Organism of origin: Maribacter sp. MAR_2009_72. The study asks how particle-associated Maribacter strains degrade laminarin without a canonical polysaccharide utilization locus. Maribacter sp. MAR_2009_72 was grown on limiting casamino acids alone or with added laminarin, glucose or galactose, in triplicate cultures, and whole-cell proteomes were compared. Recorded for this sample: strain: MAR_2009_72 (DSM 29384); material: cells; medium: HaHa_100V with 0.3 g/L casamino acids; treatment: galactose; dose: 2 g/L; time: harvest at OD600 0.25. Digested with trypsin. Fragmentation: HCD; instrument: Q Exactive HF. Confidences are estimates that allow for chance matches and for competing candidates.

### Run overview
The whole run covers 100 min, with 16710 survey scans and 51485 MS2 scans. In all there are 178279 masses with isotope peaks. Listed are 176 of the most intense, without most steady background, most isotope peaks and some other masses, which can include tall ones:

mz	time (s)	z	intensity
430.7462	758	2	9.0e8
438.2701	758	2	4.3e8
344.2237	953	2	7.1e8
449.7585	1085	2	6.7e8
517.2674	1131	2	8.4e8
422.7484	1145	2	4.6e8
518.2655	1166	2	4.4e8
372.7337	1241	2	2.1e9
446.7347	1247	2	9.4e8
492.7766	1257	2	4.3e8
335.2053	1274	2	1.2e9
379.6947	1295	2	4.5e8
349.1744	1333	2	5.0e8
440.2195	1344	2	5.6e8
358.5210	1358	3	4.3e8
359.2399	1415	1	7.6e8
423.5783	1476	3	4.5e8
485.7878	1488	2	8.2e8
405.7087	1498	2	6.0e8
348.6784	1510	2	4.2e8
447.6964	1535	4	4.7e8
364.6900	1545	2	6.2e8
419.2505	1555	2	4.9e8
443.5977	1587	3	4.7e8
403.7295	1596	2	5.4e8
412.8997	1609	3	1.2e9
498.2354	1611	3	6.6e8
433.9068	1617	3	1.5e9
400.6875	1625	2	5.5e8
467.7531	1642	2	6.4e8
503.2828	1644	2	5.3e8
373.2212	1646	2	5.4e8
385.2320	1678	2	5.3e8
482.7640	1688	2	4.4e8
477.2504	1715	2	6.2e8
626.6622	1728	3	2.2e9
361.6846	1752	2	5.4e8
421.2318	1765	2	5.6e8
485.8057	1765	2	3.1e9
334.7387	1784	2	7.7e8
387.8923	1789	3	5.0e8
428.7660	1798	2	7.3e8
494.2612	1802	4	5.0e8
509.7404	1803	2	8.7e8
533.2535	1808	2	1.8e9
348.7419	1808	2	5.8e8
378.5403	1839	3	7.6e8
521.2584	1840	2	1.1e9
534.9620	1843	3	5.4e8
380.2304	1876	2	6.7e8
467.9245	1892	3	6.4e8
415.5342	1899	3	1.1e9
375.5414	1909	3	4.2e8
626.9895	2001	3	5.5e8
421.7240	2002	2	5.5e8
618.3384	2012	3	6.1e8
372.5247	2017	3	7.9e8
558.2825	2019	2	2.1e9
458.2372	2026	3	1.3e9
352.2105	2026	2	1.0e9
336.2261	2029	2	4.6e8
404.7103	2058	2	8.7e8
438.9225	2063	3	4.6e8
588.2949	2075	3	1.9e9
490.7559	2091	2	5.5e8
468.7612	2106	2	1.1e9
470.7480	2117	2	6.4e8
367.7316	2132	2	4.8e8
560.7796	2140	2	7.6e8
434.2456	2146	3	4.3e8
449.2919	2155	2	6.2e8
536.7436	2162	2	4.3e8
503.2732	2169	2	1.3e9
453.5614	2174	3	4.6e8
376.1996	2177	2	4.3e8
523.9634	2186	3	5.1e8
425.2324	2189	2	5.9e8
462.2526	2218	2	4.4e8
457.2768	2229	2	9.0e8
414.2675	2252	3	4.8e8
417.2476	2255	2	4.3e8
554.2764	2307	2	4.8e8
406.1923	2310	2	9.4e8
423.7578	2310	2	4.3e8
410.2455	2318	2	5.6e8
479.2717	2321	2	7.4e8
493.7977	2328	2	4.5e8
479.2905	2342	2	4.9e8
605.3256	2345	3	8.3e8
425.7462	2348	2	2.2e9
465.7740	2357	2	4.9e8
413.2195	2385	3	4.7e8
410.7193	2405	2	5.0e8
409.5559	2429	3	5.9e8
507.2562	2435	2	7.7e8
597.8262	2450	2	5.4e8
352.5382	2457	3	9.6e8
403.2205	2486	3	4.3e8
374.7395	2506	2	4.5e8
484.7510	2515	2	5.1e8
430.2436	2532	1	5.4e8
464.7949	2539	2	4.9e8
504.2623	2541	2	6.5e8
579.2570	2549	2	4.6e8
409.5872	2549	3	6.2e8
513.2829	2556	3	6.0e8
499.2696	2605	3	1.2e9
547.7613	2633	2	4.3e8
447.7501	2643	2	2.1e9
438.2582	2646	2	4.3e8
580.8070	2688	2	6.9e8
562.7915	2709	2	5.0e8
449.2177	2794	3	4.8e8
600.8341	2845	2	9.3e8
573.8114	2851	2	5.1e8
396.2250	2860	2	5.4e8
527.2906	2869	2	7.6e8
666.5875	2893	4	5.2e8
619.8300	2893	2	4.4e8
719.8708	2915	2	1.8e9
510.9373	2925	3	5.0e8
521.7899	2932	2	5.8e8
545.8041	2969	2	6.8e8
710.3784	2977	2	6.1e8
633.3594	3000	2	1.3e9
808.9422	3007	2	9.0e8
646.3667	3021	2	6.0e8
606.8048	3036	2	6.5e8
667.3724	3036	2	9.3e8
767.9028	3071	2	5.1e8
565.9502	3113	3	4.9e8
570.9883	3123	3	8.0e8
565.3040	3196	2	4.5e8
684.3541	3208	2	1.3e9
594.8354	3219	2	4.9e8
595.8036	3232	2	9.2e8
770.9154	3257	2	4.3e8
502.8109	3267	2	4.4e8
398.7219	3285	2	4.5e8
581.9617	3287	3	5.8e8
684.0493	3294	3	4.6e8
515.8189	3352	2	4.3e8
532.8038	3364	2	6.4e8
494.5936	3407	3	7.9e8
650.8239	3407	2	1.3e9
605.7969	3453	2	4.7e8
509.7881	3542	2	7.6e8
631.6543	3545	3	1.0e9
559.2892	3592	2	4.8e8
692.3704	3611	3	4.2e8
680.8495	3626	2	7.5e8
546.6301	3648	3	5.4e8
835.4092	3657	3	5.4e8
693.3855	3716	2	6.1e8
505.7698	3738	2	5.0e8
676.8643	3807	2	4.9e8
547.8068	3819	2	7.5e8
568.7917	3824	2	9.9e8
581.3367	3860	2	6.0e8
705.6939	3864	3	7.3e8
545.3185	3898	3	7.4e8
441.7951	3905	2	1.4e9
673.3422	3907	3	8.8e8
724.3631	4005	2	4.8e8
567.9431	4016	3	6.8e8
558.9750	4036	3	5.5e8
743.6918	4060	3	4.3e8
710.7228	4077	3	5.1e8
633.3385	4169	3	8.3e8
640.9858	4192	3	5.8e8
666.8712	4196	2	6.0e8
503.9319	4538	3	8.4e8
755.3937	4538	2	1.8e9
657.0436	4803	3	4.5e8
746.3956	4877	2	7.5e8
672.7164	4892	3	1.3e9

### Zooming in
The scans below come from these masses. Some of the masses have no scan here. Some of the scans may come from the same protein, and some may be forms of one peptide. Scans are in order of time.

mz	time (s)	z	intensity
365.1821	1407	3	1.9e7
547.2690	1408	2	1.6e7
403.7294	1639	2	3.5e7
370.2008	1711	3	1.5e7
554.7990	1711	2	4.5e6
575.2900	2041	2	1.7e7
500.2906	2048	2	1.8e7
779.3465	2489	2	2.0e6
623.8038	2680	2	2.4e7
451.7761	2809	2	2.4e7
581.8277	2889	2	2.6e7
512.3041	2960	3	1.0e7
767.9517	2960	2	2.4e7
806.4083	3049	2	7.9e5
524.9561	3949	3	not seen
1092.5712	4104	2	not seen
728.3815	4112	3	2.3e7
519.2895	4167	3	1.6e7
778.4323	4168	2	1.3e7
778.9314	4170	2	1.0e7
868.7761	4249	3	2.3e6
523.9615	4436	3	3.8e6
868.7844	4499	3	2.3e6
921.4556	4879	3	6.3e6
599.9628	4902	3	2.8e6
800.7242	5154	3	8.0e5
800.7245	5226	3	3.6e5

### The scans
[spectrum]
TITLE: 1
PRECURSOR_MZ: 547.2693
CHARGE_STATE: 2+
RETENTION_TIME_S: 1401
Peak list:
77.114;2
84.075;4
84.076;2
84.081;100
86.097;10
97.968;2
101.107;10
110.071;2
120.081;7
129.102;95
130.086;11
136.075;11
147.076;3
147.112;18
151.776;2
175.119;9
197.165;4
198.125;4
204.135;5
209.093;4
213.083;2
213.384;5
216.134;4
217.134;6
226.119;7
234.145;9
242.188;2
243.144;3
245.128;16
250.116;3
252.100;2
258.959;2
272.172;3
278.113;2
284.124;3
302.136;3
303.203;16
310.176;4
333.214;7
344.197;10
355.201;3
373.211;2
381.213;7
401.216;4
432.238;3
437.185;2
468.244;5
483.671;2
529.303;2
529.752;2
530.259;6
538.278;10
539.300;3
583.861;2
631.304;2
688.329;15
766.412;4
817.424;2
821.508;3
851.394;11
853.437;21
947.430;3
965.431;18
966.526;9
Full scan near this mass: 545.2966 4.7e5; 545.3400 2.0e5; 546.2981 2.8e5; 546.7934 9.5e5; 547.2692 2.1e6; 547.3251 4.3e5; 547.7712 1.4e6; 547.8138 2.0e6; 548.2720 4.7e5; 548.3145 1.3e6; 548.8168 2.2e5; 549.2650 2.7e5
Peaks accounted for: 147.112: y1; 234.145: y2; 381.213: y3; 468.244: y4; 631.304: y5; 688.329: y6; 851.394: y7; 965.431: y8; 243.144: b2; 947.430: b8; 129.102: y1-H2O; 130.086: y1-NH3; 216.134: y2-H2O; 226.119: b2-NH3; 101.107: a1; 84.081: immonium K-NH3; 120.081: immonium F; 136.075: immonium Y
Candidate: KNYGYSFSK (0.99)

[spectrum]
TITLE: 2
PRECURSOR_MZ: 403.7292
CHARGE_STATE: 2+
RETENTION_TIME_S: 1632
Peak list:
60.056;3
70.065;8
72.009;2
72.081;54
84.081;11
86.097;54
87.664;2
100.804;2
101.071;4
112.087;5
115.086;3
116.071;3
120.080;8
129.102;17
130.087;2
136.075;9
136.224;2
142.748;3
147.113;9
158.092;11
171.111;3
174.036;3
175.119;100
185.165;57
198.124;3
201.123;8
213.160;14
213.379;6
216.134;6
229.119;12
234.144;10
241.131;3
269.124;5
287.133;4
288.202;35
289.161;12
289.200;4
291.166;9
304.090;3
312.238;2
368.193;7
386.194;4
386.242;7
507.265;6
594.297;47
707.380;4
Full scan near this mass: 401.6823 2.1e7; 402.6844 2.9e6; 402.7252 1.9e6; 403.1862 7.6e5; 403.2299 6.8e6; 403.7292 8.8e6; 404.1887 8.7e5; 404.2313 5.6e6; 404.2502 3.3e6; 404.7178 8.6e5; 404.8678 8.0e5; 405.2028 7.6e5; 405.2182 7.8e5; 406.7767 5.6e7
Peaks accounted for: 175.119: y1; 507.265: y4; 594.297: y5; 707.380: y6; 213.160: b2; 158.092: y1-NH3; 185.165: a2; 201.123: LS internal; 72.081: immonium V; 86.097: immonium L/I; 101.071: immonium Q; 112.087: immonium R-NH3; 120.080: immonium F
Candidate: VLSGFQR (0.60) or anything else (0.40)

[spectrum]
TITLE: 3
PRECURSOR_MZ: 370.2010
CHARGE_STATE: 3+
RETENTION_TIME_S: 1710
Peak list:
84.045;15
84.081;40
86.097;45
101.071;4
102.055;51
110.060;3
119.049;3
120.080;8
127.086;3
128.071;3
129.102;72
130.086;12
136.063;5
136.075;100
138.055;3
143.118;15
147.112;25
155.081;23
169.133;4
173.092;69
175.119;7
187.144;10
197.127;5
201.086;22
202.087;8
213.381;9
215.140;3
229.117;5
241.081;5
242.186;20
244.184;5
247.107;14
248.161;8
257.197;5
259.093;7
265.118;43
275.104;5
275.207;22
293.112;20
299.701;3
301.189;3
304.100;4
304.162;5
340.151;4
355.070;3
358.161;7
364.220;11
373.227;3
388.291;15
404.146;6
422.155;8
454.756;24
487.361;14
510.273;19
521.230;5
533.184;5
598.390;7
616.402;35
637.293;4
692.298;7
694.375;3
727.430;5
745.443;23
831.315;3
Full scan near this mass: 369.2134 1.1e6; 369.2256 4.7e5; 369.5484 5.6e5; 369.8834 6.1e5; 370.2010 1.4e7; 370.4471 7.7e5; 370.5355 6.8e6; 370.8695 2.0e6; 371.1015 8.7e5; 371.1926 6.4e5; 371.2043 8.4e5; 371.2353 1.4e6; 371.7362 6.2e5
Peaks accounted for: 147.112: y1; 275.207: y2; 388.291: y3; 487.361: y4; 244.184: y4++; 616.402: y5; 745.443: y6; 373.227: y6++; 454.756: y7++; 201.086: b2; 129.102: y1-H2O; 130.086: y1-NH3; 257.197: y2-H2O; 598.390: y5-H2O; 299.701: y5-H2O++; 727.430: y6-H2O; 364.220: y6-H2O++; 510.273: y8-H2O++; 173.092: a2; 229.117: EV internal; 241.081: EE-H2O internal; 242.186: LK internal; 259.093: EE internal; 265.118: EY-CO internal; 275.104: EY-H2O internal; 293.112: EY internal; 340.151: EEV-H2O internal; 358.161: EEV internal; 404.146: EYE-H2O internal; 422.155: EYE internal; 84.045: immonium E-H2O; 84.081: immonium K-NH3; 86.097: immonium L/I; 102.055: immonium E; 136.075: immonium Y
Candidate: AEYEEVLKK (0.99)

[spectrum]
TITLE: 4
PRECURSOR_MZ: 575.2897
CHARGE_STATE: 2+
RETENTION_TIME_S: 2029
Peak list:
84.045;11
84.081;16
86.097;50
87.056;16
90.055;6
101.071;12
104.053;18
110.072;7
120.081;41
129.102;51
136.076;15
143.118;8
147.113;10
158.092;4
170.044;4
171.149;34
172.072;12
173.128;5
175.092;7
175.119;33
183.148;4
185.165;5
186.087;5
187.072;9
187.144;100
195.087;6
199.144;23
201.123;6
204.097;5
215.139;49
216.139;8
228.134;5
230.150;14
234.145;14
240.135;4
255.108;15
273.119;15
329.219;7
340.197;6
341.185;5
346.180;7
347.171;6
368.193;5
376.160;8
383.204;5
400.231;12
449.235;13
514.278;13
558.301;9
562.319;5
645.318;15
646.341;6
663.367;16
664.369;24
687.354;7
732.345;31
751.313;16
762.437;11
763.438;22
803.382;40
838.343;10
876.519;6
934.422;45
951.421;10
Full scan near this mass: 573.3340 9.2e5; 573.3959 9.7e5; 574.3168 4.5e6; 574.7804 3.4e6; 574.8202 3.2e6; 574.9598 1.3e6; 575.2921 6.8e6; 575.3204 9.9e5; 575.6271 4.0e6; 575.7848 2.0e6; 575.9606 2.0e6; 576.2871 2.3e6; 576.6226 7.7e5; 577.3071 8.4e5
Peaks accounted for: 175.119: y1; 400.231: y3; 514.278: y4; 645.318: y5; 732.345: y6; 803.382: y7; 934.422: y8; 215.139: b2; 346.180: b3; 158.092: y1-NH3; 383.204: y3-NH3; 187.144: a2; 84.045: immonium Q-NH3; 86.097: immonium L/I; 87.056: immonium N; 101.071: immonium Q; 104.053: immonium M
Candidate: TLMASMNPQR picked at isotope +1 (0.90)

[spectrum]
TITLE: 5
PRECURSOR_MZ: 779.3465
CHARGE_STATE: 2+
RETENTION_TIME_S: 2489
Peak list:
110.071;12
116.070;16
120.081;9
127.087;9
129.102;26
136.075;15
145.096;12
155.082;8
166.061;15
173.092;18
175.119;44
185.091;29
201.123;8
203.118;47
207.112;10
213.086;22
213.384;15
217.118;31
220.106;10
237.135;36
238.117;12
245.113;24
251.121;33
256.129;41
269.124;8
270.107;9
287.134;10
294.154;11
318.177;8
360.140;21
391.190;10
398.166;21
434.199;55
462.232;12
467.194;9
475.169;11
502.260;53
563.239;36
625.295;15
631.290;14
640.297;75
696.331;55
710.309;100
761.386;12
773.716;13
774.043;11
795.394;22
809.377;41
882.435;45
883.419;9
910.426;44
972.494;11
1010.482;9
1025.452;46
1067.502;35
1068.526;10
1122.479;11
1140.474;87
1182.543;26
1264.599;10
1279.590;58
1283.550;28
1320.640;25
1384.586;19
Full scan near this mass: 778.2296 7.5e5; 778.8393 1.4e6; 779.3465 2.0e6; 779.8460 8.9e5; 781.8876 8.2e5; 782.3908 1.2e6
Peaks accounted for: 175.119: y1; 434.199: y4; 563.239: y5; 710.309: y6; 1283.550: y11; 1384.586: y12; 173.092: b2; 155.082: b2-H2O; 256.129: b3-H2O; 145.096: a2; 120.081: immonium F
Candidate: ATTEDDTIFEGSDR picked at isotope +1 (0.85) or anything else (0.15)

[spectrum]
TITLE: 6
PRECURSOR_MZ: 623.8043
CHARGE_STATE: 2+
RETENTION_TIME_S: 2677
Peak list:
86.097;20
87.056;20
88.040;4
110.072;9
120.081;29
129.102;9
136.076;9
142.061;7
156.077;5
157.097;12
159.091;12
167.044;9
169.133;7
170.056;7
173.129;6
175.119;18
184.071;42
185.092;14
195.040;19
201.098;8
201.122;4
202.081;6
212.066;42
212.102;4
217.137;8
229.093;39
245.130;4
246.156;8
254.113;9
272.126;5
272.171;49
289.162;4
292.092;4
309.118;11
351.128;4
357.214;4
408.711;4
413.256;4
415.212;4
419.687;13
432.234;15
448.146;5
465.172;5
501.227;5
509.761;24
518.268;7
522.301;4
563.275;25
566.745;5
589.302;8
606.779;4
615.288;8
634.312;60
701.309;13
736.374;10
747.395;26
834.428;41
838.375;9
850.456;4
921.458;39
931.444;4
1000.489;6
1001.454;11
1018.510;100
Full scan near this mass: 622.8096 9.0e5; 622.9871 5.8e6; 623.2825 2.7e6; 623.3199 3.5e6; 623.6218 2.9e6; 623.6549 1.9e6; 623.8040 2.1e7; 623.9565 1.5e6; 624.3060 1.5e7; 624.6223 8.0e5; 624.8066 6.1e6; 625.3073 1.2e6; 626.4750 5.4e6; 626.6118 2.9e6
Peaks accounted for: 175.119: y1; 246.156: y2; 432.234: y3; 563.275: y4; 634.312: y5; 747.395: y6; 834.428: y7; 921.458: y8; 1018.510: y9; 509.761: y9++; 229.093: b2; 1001.454: b9; 415.212: y3-NH3; 408.711: y7-H2O++; 212.066: b2-NH3; 309.118: b3-NH3; 87.056: a1; 201.098: a2; 615.288: parent-NH3++; 157.097: PS-CO internal; 173.129: SI-CO internal; 185.092: PS internal; 201.122: SI internal; 212.102: NP internal; 254.113: PSS-H2O internal; 272.126: PSS internal; 86.097: immonium L/I; 159.091: immonium W
Candidate: NNPSSIAMWAR (0.99)

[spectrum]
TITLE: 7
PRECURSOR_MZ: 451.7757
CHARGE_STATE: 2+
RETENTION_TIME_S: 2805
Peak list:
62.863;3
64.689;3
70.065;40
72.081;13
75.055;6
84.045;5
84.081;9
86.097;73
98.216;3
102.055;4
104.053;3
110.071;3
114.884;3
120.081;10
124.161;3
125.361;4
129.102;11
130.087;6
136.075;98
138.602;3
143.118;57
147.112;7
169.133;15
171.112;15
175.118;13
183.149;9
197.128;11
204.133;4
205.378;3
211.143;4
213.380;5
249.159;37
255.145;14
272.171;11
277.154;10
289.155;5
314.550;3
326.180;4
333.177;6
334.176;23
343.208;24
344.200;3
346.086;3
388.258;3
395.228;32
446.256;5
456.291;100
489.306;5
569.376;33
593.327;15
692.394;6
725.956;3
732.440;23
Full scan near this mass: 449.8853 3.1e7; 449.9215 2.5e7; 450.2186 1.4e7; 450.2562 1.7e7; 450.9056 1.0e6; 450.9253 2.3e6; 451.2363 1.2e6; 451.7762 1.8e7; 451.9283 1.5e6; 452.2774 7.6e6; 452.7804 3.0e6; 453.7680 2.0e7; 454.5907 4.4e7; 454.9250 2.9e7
Peaks accounted for: 175.118: y1; 272.171: y2; 343.208: y3; 456.291: y4; 569.376: y5; 732.440: y6; 171.112: b2; 334.176: b3; 255.145: y2-NH3; 326.180: y3-NH3; 143.118: a2; 249.159: IY-CO internal; 277.154: IY internal; 70.065: immonium P; 86.097: immonium L/I; 136.075: immonium Y
Candidate: GIYILAPR (0.99)

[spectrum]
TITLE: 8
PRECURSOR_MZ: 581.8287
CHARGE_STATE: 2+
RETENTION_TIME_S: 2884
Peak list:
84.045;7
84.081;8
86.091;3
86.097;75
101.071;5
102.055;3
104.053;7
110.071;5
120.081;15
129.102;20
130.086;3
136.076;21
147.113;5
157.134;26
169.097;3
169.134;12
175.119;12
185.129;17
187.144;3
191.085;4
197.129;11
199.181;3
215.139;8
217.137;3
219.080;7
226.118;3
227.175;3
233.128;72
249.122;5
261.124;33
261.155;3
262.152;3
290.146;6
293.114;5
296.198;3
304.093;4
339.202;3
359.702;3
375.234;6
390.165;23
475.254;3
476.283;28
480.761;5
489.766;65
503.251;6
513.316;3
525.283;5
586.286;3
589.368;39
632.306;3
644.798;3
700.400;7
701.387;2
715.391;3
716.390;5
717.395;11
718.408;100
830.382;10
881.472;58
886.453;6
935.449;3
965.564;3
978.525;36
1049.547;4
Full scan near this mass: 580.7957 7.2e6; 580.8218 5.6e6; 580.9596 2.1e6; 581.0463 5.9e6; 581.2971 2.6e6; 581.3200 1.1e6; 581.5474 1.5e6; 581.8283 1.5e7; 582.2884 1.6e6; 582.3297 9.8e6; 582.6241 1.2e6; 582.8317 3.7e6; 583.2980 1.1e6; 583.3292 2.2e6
Peaks accounted for: 175.119: y1; 262.152: y2; 375.234: y3; 476.283: y4; 589.368: y5; 718.408: y6; 881.472: y7; 978.525: y8; 489.766: y8++; 525.283: y9++; 185.129: b2; 700.400: y6-H2O; 701.387: y6-NH3; 480.761: y8-H2O++; 157.134: a2; 169.097: AP internal; 187.144: LT-CO internal; 197.129: LT-H2O internal; 215.139: LT internal; 233.128: PY-CO internal; 261.124: PY internal; 293.114: YE internal; 390.165: PYE internal; 503.251: PYEL internal; 84.045: immonium E-H2O; 86.097: immonium L/I; 102.055: immonium E; 136.076: immonium Y
Candidate: IAPYELTISR (0.99)

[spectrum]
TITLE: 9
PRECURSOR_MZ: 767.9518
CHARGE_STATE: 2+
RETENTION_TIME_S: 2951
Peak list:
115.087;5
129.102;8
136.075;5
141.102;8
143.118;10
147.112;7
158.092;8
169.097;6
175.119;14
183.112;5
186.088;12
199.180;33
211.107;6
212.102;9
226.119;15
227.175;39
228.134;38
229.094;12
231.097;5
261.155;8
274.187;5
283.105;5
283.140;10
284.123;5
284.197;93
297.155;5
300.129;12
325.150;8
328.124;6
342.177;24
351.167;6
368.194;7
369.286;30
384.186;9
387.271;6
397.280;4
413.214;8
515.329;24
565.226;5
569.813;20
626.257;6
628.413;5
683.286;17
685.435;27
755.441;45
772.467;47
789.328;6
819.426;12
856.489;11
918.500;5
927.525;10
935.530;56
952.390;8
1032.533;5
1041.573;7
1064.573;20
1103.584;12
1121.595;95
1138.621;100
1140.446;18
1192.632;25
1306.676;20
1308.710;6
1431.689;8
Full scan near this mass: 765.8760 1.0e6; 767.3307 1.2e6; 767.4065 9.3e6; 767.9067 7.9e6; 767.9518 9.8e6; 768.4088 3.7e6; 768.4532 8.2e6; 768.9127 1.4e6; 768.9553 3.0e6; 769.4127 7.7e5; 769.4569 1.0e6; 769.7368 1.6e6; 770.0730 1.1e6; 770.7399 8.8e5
Peaks accounted for: 147.112: y1; 755.441: y7; 856.489: y8; 927.525: y9; 1041.573: y10; 1138.621: y11; 569.813: y11++; 227.175: b2; 284.197: b3; 397.280: b4; 129.102: y1-H2O; 1121.595: y11-NH3; 199.180: a2; 369.286: a4; 141.102: PA-CO internal; 158.092: NA-CO internal; 169.097: PA internal; 186.088: NA internal; 212.102: PN internal; 283.140: PNA internal; 297.155: PAQ internal; 368.194: PAQA internal; 384.186: PNAT internal
Candidate: IIGIPNATPAQALQK (0.99)
Further peaks fit a co-eluting peptide: INNAGEYSGIGALVR [z=2] - 175.119: y1; 228.134: b2; 274.187: y2; 342.177: b3; 387.271: y3; 413.214: b4; 515.329: y5; 628.413: y6; 685.435: y7; 772.467: y8; 935.530: y9; 1064.573: y10; 1192.632: y12; 1306.676: y13

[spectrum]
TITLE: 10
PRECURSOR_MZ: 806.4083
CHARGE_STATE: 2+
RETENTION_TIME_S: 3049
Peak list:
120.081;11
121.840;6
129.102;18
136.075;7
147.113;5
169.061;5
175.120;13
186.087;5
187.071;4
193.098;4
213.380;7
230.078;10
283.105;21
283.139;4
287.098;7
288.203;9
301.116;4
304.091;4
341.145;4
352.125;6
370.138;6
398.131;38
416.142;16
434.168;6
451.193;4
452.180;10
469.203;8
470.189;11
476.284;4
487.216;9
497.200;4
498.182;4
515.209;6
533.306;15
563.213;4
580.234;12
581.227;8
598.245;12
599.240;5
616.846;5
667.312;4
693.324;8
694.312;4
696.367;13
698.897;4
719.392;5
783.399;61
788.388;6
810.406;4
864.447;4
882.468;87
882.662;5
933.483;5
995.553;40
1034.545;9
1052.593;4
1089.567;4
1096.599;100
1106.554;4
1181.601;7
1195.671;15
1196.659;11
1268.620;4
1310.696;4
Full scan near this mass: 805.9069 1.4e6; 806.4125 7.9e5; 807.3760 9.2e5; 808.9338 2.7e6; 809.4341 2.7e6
Peaks accounted for: 175.120: y1; 288.203: y2; 476.284: y4; 533.306: y5; 696.367: y6; 783.399: y7; 882.468: y8; 995.553: y9; 1096.599: y10; 1195.671: y11; 1310.696: y12; 187.071: b2; 301.116: b3; 416.142: b4; 515.209: b5; 169.061: b2-H2O; 283.105: b3-H2O; 398.131: b4-H2O; 497.200: b5-H2O; 498.182: b5-NH3; 598.245: b6-H2O; 810.406: b8-H2O; 487.216: a5; 230.078: ND internal; 287.098: GND internal; 136.075: immonium Y
Candidate: EGNDVTIVSYGSTLR picked at isotope +1 (0.90)

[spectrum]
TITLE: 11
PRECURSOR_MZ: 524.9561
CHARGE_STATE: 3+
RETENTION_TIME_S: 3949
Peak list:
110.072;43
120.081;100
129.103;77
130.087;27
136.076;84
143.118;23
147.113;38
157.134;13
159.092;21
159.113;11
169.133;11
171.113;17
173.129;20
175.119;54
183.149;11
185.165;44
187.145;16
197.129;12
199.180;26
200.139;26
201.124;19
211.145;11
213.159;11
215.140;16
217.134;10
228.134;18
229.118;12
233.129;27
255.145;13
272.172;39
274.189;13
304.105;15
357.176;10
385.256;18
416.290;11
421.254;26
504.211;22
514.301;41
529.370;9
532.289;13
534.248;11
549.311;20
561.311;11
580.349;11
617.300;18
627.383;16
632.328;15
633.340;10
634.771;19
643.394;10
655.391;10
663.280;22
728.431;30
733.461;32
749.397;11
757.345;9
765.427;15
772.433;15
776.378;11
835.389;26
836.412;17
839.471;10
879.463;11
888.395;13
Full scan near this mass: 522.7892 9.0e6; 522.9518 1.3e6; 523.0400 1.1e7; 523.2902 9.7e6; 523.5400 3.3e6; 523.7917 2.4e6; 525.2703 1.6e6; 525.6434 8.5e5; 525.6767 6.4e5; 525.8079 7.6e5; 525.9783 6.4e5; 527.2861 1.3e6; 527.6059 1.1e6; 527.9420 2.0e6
Peaks accounted for: 175.119: y1; 272.172: y2; 385.256: y3; 514.301: y4; 627.383: y5; 728.431: y6; 504.211: b4; 617.300: b5; 255.145: y2-NH3; 839.471: y7-NH3; 197.129: b2-CH4SO; 233.129: a2; 357.176: IQD internal
Candidate: M(ox)IQDLVQTIEIPR picked at isotope +1 (0.99)

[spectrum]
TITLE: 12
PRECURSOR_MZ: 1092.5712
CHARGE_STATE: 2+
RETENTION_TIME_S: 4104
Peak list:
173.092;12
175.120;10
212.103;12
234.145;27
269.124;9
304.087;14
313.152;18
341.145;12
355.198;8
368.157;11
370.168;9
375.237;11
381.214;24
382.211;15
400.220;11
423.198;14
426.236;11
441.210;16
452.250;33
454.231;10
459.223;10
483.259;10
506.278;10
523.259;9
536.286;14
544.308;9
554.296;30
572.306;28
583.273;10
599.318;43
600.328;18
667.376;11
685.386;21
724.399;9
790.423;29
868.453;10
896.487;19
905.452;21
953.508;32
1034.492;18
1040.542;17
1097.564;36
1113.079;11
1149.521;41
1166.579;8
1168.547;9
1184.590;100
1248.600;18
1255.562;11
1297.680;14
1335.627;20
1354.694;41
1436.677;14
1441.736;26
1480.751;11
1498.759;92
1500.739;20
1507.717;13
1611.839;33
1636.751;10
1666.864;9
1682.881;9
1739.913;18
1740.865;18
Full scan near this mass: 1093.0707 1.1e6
Peaks accounted for: 234.145: y2; 381.214: y3; 452.250: y4; 599.318: y5; 896.487: y8; 953.508: y9; 1040.542: y10; 1097.564: y11; 1184.590: y12; 1297.680: y13; 1354.694: y14; 1441.736: y15; 1498.759: y16; 1611.839: y17; 1682.881: y18; 1739.913: y19; 173.092: b2; 572.306: b7; 685.386: b8; 1166.579: y12-H2O; 1480.751: y16-H2O; 355.198: b4-H2O; 426.236: b5-H2O; 483.259: b6-H2O; 554.296: b7-H2O; 667.376: b8-H2O; 724.399: b9-H2O; 868.453: b11-H2O; 544.308: a7
Candidate: TALSAGALGSGISGSGPSIFAFSK picked at isotope +1 (0.99)

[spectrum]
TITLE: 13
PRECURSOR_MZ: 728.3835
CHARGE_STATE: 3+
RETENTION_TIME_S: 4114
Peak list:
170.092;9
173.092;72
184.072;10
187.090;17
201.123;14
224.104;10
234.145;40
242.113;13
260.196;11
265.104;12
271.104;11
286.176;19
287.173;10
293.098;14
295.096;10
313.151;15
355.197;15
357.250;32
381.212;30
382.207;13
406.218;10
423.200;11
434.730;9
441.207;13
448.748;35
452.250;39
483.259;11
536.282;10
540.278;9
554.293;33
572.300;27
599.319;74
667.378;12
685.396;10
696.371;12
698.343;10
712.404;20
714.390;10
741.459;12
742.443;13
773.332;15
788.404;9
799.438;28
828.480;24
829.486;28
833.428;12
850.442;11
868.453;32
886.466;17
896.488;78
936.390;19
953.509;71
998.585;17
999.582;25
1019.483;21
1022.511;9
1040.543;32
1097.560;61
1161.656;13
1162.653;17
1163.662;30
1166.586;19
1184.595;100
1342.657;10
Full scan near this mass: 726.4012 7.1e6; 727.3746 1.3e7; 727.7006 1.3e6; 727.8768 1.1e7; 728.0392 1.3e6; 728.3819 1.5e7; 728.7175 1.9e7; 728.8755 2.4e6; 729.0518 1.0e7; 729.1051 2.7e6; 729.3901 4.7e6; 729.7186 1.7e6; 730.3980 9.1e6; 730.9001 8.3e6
Peaks accounted for: 234.145: y2; 381.212: y3; 452.250: y4; 599.319: y5; 712.404: y6; 799.438: y7; 896.488: y8; 448.748: y8++; 953.509: y9; 1040.543: y10; 1097.560: y11; 1184.595: y12; 173.092: b2; 286.176: b3; 572.300: b7; 886.466: b11; 540.278: y11-H2O++; 1166.586: y12-H2O; 833.428: y18-NH3++; 355.197: b4-H2O; 483.259: b6-H2O; 554.293: b7-H2O; 667.378: b8-H2O; 868.453: b11-H2O; 201.123: LS internal; 224.104: SGP-H2O internal; 242.113: SGP internal
Candidate: TALSAGALGSGISGSGPSIFAFSK (0.99)

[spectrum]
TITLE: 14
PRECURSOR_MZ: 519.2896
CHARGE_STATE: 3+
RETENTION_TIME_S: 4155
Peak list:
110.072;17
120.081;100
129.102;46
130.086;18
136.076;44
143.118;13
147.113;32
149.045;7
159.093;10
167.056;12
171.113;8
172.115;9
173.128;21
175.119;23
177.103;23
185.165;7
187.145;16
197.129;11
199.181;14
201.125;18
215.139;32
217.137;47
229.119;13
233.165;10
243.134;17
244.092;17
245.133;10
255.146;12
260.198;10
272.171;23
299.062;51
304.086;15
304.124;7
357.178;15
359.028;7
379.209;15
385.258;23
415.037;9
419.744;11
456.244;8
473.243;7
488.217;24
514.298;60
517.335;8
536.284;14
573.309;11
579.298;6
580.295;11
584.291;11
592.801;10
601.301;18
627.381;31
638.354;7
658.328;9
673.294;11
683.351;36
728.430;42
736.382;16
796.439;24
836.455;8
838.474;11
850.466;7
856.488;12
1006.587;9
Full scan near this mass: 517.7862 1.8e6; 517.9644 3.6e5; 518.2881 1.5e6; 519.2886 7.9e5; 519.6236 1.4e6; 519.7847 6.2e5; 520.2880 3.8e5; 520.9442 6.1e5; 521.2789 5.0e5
Peaks accounted for: 175.119: y1; 272.171: y2; 385.258: y3; 514.298: y4; 627.381: y5; 728.430: y6; 856.488: y7; 245.133: b2; 488.217: b4; 601.301: b5; 255.146: y2-NH3; 838.474: y7-H2O; 419.744: y7-H2O++; 217.137: a2; 573.309: a5; 357.178: IQD internal; 456.244: QDLV internal
Candidate: MIQDLVQTIEIPR (0.99)

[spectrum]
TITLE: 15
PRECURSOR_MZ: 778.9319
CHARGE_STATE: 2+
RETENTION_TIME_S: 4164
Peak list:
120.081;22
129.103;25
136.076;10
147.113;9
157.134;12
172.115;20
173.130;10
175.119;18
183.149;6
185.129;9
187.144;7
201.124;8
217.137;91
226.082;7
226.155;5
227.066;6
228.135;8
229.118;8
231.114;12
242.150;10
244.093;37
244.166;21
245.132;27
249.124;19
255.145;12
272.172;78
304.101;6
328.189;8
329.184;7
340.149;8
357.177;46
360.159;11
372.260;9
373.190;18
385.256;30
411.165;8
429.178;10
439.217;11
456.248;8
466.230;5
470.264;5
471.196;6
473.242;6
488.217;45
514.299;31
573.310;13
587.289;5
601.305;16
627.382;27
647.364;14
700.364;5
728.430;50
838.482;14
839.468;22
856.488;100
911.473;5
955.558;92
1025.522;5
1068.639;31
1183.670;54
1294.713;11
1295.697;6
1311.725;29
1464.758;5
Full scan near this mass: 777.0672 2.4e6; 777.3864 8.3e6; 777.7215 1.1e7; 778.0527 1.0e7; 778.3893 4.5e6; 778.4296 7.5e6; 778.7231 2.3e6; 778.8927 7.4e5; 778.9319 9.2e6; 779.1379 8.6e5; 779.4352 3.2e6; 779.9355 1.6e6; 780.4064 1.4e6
Peaks accounted for: 175.119: y1; 272.172: y2; 385.256: y3; 514.299: y4; 627.382: y5; 728.430: y6; 856.488: y7; 955.558: y8; 1068.639: y9; 1183.670: y10; 1311.725: y11; 245.132: b2; 373.190: b3; 488.217: b4; 601.305: b5; 700.364: b6; 255.145: y2-NH3; 838.482: y7-H2O; 839.468: y7-NH3; 647.364: y11-H2O++; 471.196: b4-NH3; 911.473: b8-H2O; 217.137: a2; 573.310: a5; 201.124: DL-CO internal; 228.135: VQ internal; 229.118: DL internal; 242.150: IQ internal; 244.093: QD internal; 328.189: DLV internal; 329.184: VQT internal; 357.177: IQD internal; 456.248: QDLV internal; 470.264: IQDL internal
Candidate: MIQDLVQTIEIPR picked at isotope +1 (0.99)

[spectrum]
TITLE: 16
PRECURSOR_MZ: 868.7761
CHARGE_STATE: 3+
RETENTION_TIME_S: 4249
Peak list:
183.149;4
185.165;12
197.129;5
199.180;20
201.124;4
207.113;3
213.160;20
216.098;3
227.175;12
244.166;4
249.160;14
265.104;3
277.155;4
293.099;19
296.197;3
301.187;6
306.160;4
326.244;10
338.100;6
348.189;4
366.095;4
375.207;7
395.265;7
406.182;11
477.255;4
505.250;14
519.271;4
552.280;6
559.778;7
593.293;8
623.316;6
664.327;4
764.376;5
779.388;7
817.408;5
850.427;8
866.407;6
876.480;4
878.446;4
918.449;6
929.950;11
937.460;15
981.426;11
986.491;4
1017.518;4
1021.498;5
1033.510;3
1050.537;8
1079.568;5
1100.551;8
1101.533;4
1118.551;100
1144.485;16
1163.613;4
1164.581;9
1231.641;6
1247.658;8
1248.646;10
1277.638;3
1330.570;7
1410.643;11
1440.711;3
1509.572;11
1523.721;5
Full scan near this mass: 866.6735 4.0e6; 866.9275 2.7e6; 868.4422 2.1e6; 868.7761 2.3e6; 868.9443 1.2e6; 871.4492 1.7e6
Peaks accounted for: 593.293: y6; 779.388: y8; 850.427: y9; 937.460: y10; 1050.537: y11; 1163.613: y12; 1164.581: y23++; 277.155: b2; 1100.551: b21++; 1033.510: y11-NH3; 249.160: a2
Candidate: YIGASVTDDN(deam)KYLIISASVSTSGNK (0.80) or YIGASVTDDNKYLIISASVSTSGNK picked at isotope +1 (0.05)
The extra dalton could be deamidation or an isotope peak.

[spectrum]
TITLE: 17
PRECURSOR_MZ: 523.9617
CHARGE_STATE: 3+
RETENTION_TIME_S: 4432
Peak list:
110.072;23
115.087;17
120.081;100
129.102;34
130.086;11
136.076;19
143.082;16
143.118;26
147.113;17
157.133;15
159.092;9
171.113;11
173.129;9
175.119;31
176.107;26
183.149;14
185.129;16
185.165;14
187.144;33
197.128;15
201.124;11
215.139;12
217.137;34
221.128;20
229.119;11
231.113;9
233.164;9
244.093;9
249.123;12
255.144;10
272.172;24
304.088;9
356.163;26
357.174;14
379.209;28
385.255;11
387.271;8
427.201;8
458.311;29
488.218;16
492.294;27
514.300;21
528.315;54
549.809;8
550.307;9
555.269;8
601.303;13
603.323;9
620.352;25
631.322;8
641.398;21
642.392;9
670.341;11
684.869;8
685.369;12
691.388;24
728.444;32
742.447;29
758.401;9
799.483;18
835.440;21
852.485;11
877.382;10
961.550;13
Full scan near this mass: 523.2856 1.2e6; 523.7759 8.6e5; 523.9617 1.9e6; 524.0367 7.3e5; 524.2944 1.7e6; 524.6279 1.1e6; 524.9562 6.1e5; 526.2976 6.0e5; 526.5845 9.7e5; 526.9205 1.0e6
Against scan 14, this peptide measures about 14.02 Da heavier. The peaks in common include that scan's b4, b5, y1, y2 and y3. Moved by the same mass: that scan's y4 to 528.315, y5 to 641.398, y6 to 742.447.
Peaks accounted for: 175.119: y1; 272.172: y2; 385.255: y3; 528.315: y4; 641.398: y5; 742.447: y6; 488.218: b4; 601.303: b5; 255.144: y2-NH3; 356.163: b3-NH3; 217.137: a2; 357.174: IQD internal
Candidate: MIQDLVQTIE(me)IPR (0.90)

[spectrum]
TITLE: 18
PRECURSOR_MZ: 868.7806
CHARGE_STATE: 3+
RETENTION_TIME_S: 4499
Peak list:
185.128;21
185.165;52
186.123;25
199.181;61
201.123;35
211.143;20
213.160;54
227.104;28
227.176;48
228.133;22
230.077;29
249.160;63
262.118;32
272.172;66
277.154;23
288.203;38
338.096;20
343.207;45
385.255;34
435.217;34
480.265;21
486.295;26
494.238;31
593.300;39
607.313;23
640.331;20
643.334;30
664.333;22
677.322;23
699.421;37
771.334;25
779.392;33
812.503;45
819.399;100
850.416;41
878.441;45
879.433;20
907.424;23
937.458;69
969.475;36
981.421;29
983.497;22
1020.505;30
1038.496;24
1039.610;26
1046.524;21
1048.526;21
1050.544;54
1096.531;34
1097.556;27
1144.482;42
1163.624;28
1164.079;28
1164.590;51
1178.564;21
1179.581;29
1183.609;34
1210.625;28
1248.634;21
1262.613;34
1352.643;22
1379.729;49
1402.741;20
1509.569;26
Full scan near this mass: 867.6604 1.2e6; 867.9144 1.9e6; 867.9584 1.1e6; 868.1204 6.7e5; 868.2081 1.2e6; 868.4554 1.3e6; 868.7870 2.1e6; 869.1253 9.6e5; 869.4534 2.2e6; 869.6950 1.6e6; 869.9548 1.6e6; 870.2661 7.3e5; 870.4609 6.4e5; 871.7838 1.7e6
Peaks accounted for: 593.300: y6; 779.392: y8; 850.416: y9; 937.458: y10; 1050.544: y11; 1163.624: y12; 1164.079: y23++; 277.154: b2; 249.160: a2; 1164.590: y23++ iso1
Candidate: YIGASVTDDNKYLIISASVSTSGNK picked at isotope +1 (0.85) or anything else (0.15)

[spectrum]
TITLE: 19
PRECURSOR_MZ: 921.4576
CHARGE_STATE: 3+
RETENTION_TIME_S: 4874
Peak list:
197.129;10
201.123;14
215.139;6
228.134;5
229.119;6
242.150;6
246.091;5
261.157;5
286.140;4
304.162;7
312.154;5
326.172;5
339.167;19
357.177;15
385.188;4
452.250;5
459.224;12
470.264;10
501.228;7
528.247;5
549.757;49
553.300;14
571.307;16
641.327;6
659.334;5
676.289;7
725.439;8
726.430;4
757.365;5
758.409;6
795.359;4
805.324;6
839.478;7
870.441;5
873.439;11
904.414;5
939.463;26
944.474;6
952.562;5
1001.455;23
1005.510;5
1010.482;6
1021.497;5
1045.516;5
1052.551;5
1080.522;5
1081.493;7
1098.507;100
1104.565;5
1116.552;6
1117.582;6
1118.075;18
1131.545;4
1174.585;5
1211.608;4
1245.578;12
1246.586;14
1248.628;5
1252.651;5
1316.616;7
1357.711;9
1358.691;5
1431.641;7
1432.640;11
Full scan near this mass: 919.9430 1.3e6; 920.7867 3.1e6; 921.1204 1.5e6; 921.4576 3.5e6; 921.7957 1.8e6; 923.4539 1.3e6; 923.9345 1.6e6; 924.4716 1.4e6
Peaks accounted for: 304.162: y2; 676.289: y5; 805.324: y6; 1001.455: y8; 501.228: y8++; 1098.507: y9; 549.757: y9++; 1245.578: y10; 1316.616: y11; 1431.641: y12; 229.119: b2; 357.177: b3; 470.264: b4; 571.307: b5; 1116.552: b10; 1081.493: y9-NH3; 339.167: b3-H2O; 452.250: b4-H2O; 553.300: b5-H2O; 201.123: a2; 197.129: PV internal; 215.139: LT internal; 228.134: VQ internal; 242.150: QL internal; 286.140: VDA internal; 326.172: PVE internal; 459.224: PVFD internal; 1246.586: y10 iso1; 1432.640: y12 iso1
Candidate: EVQLTPVFDSLVDAFPPVENEEER picked at isotope +3 (0.99)

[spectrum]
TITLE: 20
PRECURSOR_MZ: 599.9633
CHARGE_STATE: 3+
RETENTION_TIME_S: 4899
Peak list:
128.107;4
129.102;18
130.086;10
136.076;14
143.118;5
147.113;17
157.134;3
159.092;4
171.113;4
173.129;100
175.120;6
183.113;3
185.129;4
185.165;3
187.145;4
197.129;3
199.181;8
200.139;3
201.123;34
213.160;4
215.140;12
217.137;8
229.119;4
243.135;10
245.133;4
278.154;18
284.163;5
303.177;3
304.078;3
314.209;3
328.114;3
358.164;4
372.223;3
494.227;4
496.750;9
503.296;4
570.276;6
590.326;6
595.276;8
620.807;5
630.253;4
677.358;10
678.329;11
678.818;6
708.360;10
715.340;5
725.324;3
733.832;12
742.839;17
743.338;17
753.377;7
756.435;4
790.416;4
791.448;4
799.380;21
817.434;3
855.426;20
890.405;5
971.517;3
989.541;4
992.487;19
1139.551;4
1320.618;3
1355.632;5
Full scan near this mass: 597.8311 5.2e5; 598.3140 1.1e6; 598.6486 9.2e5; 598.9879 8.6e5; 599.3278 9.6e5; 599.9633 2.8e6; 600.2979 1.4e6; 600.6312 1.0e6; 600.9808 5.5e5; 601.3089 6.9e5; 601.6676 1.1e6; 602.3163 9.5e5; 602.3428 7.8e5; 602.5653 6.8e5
Peaks accounted for: 147.113: y1; 278.154: y2; 494.227: y4; 595.276: y5; 708.360: y6; 855.426: y7; 992.487: y8; 496.750: y8++; 1139.551: y9; 570.276: y9++; 620.807: y10++; 1355.632: y11; 742.839: y12++; 799.380: y13++; 201.123: b2; 314.209: b3; 129.102: y1-H2O; 130.086: y1-NH3; 733.832: y12-H2O++; 183.113: b2-H2O; 173.129: a2; 187.145: LT-CO internal; 197.129: LT-H2O internal; 215.140: LT internal; 243.135: IE internal; 358.164: IED internal; 743.338: y12++ iso1
Candidate: SLIEDTFHFLTSEMK (0.99)

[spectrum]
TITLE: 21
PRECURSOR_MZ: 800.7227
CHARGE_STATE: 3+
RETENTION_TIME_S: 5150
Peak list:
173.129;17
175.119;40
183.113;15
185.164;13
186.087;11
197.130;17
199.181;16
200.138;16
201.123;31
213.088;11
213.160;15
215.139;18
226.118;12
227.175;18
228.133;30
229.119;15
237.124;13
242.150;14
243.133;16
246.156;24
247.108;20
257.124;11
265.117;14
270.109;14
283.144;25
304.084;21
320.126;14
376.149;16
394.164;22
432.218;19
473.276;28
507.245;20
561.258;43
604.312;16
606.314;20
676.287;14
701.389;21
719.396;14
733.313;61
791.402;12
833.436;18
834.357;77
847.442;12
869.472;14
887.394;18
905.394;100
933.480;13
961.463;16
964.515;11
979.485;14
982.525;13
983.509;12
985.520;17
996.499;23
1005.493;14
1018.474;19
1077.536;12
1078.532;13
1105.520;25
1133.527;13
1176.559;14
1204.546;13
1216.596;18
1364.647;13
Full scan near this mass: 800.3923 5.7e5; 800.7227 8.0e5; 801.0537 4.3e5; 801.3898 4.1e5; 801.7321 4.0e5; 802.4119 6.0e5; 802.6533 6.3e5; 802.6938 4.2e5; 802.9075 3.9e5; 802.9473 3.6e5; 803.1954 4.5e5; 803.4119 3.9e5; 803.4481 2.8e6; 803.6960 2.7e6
Peaks accounted for: 175.119: y1; 246.156: y2; 432.218: y4; 561.258: y5; 676.287: y6; 733.313: y7; 834.357: y8; 905.394: y9; 1018.474: y10; 1105.520: y11; 1176.559: y12; 265.117: b2; 394.164: b3; 507.245: b4; 606.314: b5; 719.396: b6; 833.436: b7; 996.499: b8; 887.394: y9-H2O; 247.108: b2-H2O; 376.149: b3-H2O; 701.389: b6-H2O; 979.485: b8-NH3; 1078.532: b9-NH3; 237.124: a2; 173.129: SI-CO internal; 183.113: SI-H2O internal; 185.164: IV-CO internal; 200.138: LN-CO internal; 201.123: SI internal; 213.160: IV internal; 215.139: EI-CO internal; 228.133: LN internal; 229.119: VE internal; 243.133: EI internal
Candidate: YTEIVLNYVEASIATGDEGEAR (0.99)

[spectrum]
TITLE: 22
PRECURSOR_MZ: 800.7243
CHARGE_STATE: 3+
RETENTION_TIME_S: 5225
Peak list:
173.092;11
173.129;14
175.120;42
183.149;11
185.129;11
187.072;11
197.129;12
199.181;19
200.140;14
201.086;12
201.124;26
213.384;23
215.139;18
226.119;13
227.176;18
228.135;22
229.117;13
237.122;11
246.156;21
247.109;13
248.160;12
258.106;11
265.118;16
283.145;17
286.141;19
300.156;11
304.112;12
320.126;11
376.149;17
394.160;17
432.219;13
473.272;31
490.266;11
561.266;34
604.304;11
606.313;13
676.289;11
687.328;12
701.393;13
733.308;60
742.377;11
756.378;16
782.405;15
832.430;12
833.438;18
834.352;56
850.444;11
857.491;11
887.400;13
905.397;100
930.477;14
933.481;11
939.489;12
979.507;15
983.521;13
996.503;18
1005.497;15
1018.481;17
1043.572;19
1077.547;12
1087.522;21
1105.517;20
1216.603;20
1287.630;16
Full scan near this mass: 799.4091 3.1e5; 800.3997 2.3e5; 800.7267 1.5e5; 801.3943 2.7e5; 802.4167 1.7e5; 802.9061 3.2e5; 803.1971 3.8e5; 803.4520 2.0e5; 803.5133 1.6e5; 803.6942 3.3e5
Same precursor as scan 21. Recurring here: that scan's y4, y5, y6, y7, y8, y9, y10 and y11.
Peaks accounted for: 175.120: y1; 246.156: y2; 432.219: y4; 561.266: y5; 676.289: y6; 733.308: y7; 834.352: y8; 905.397: y9; 1018.481: y10; 1105.517: y11; 265.118: b2; 394.160: b3; 606.313: b5; 833.438: b7; 996.503: b8; 247.109: b2-H2O; 376.149: b3-H2O; 701.393: b6-H2O; 237.122: a2; 173.092: AT internal; 173.129: SI-CO internal; 185.129: IA internal; 187.072: EG internal; 200.140: LN-CO internal; 201.086: EA internal; 201.124: SI internal; 228.135: LN internal; 229.117: VE internal; 300.156: VEA internal; 490.266: VLNY internal
Candidate: YTEIVLNYVEASIATGDEGEAR (0.99)

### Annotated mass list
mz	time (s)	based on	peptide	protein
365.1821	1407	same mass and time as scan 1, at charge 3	KNYGYSFSK	-
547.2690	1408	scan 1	KNYGYSFSK	-
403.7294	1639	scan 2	VLSGFQR (uncertain)	3-methyl-2-oxobutanoate dehydrogenase (2-methylpropanoyl-transferring) (A0ABU7IVH1), if the peptide is right
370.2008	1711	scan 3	AEYEEVLKK	-
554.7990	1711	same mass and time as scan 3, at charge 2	AEYEEVLKK	-
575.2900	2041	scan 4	TLMASMNPQR picked at isotope +1	-
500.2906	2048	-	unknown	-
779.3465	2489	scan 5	ATTEDDTIFEGSDR picked at isotope +1	-
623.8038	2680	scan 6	NNPSSIAMWAR	-
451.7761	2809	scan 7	GIYILAPR	3-methyl-2-oxobutanoate dehydrogenase (2-methylpropanoyl-transferring) (A0ABU7IVH1)
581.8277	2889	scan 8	IAPYELTISR	-
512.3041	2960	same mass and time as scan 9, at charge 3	IIGIPNATPAQALQK	-
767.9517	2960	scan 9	IIGIPNATPAQALQK	-
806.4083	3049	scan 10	EGNDVTIVSYGSTLR picked at isotope +1	-
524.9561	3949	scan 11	M(ox)IQDLVQTIEIPR picked at isotope +1	-
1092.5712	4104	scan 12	TALSAGALGSGISGSGPSIFAFSK picked at isotope +1	-
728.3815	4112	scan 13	TALSAGALGSGISGSGPSIFAFSK	-
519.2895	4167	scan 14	MIQDLVQTIEIPR	-
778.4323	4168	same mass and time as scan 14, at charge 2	MIQDLVQTIEIPR	-
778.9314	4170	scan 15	MIQDLVQTIEIPR picked at isotope +1	-
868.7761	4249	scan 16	YIGASVTDDN(deam)KYLIISASVSTSGNK (uncertain)	-
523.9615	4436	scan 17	MIQDLVQTIE(me)IPR	-
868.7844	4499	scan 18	YIGASVTDDNKYLIISASVSTSGNK picked at isotope +1	-
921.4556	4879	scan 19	EVQLTPVFDSLVDAFPPVENEEER picked at isotope +3	-
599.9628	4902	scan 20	SLIEDTFHFLTSEMK	-
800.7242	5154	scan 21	YTEIVLNYVEASIATGDEGEAR	-
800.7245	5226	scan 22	YTEIVLNYVEASIATGDEGEAR	-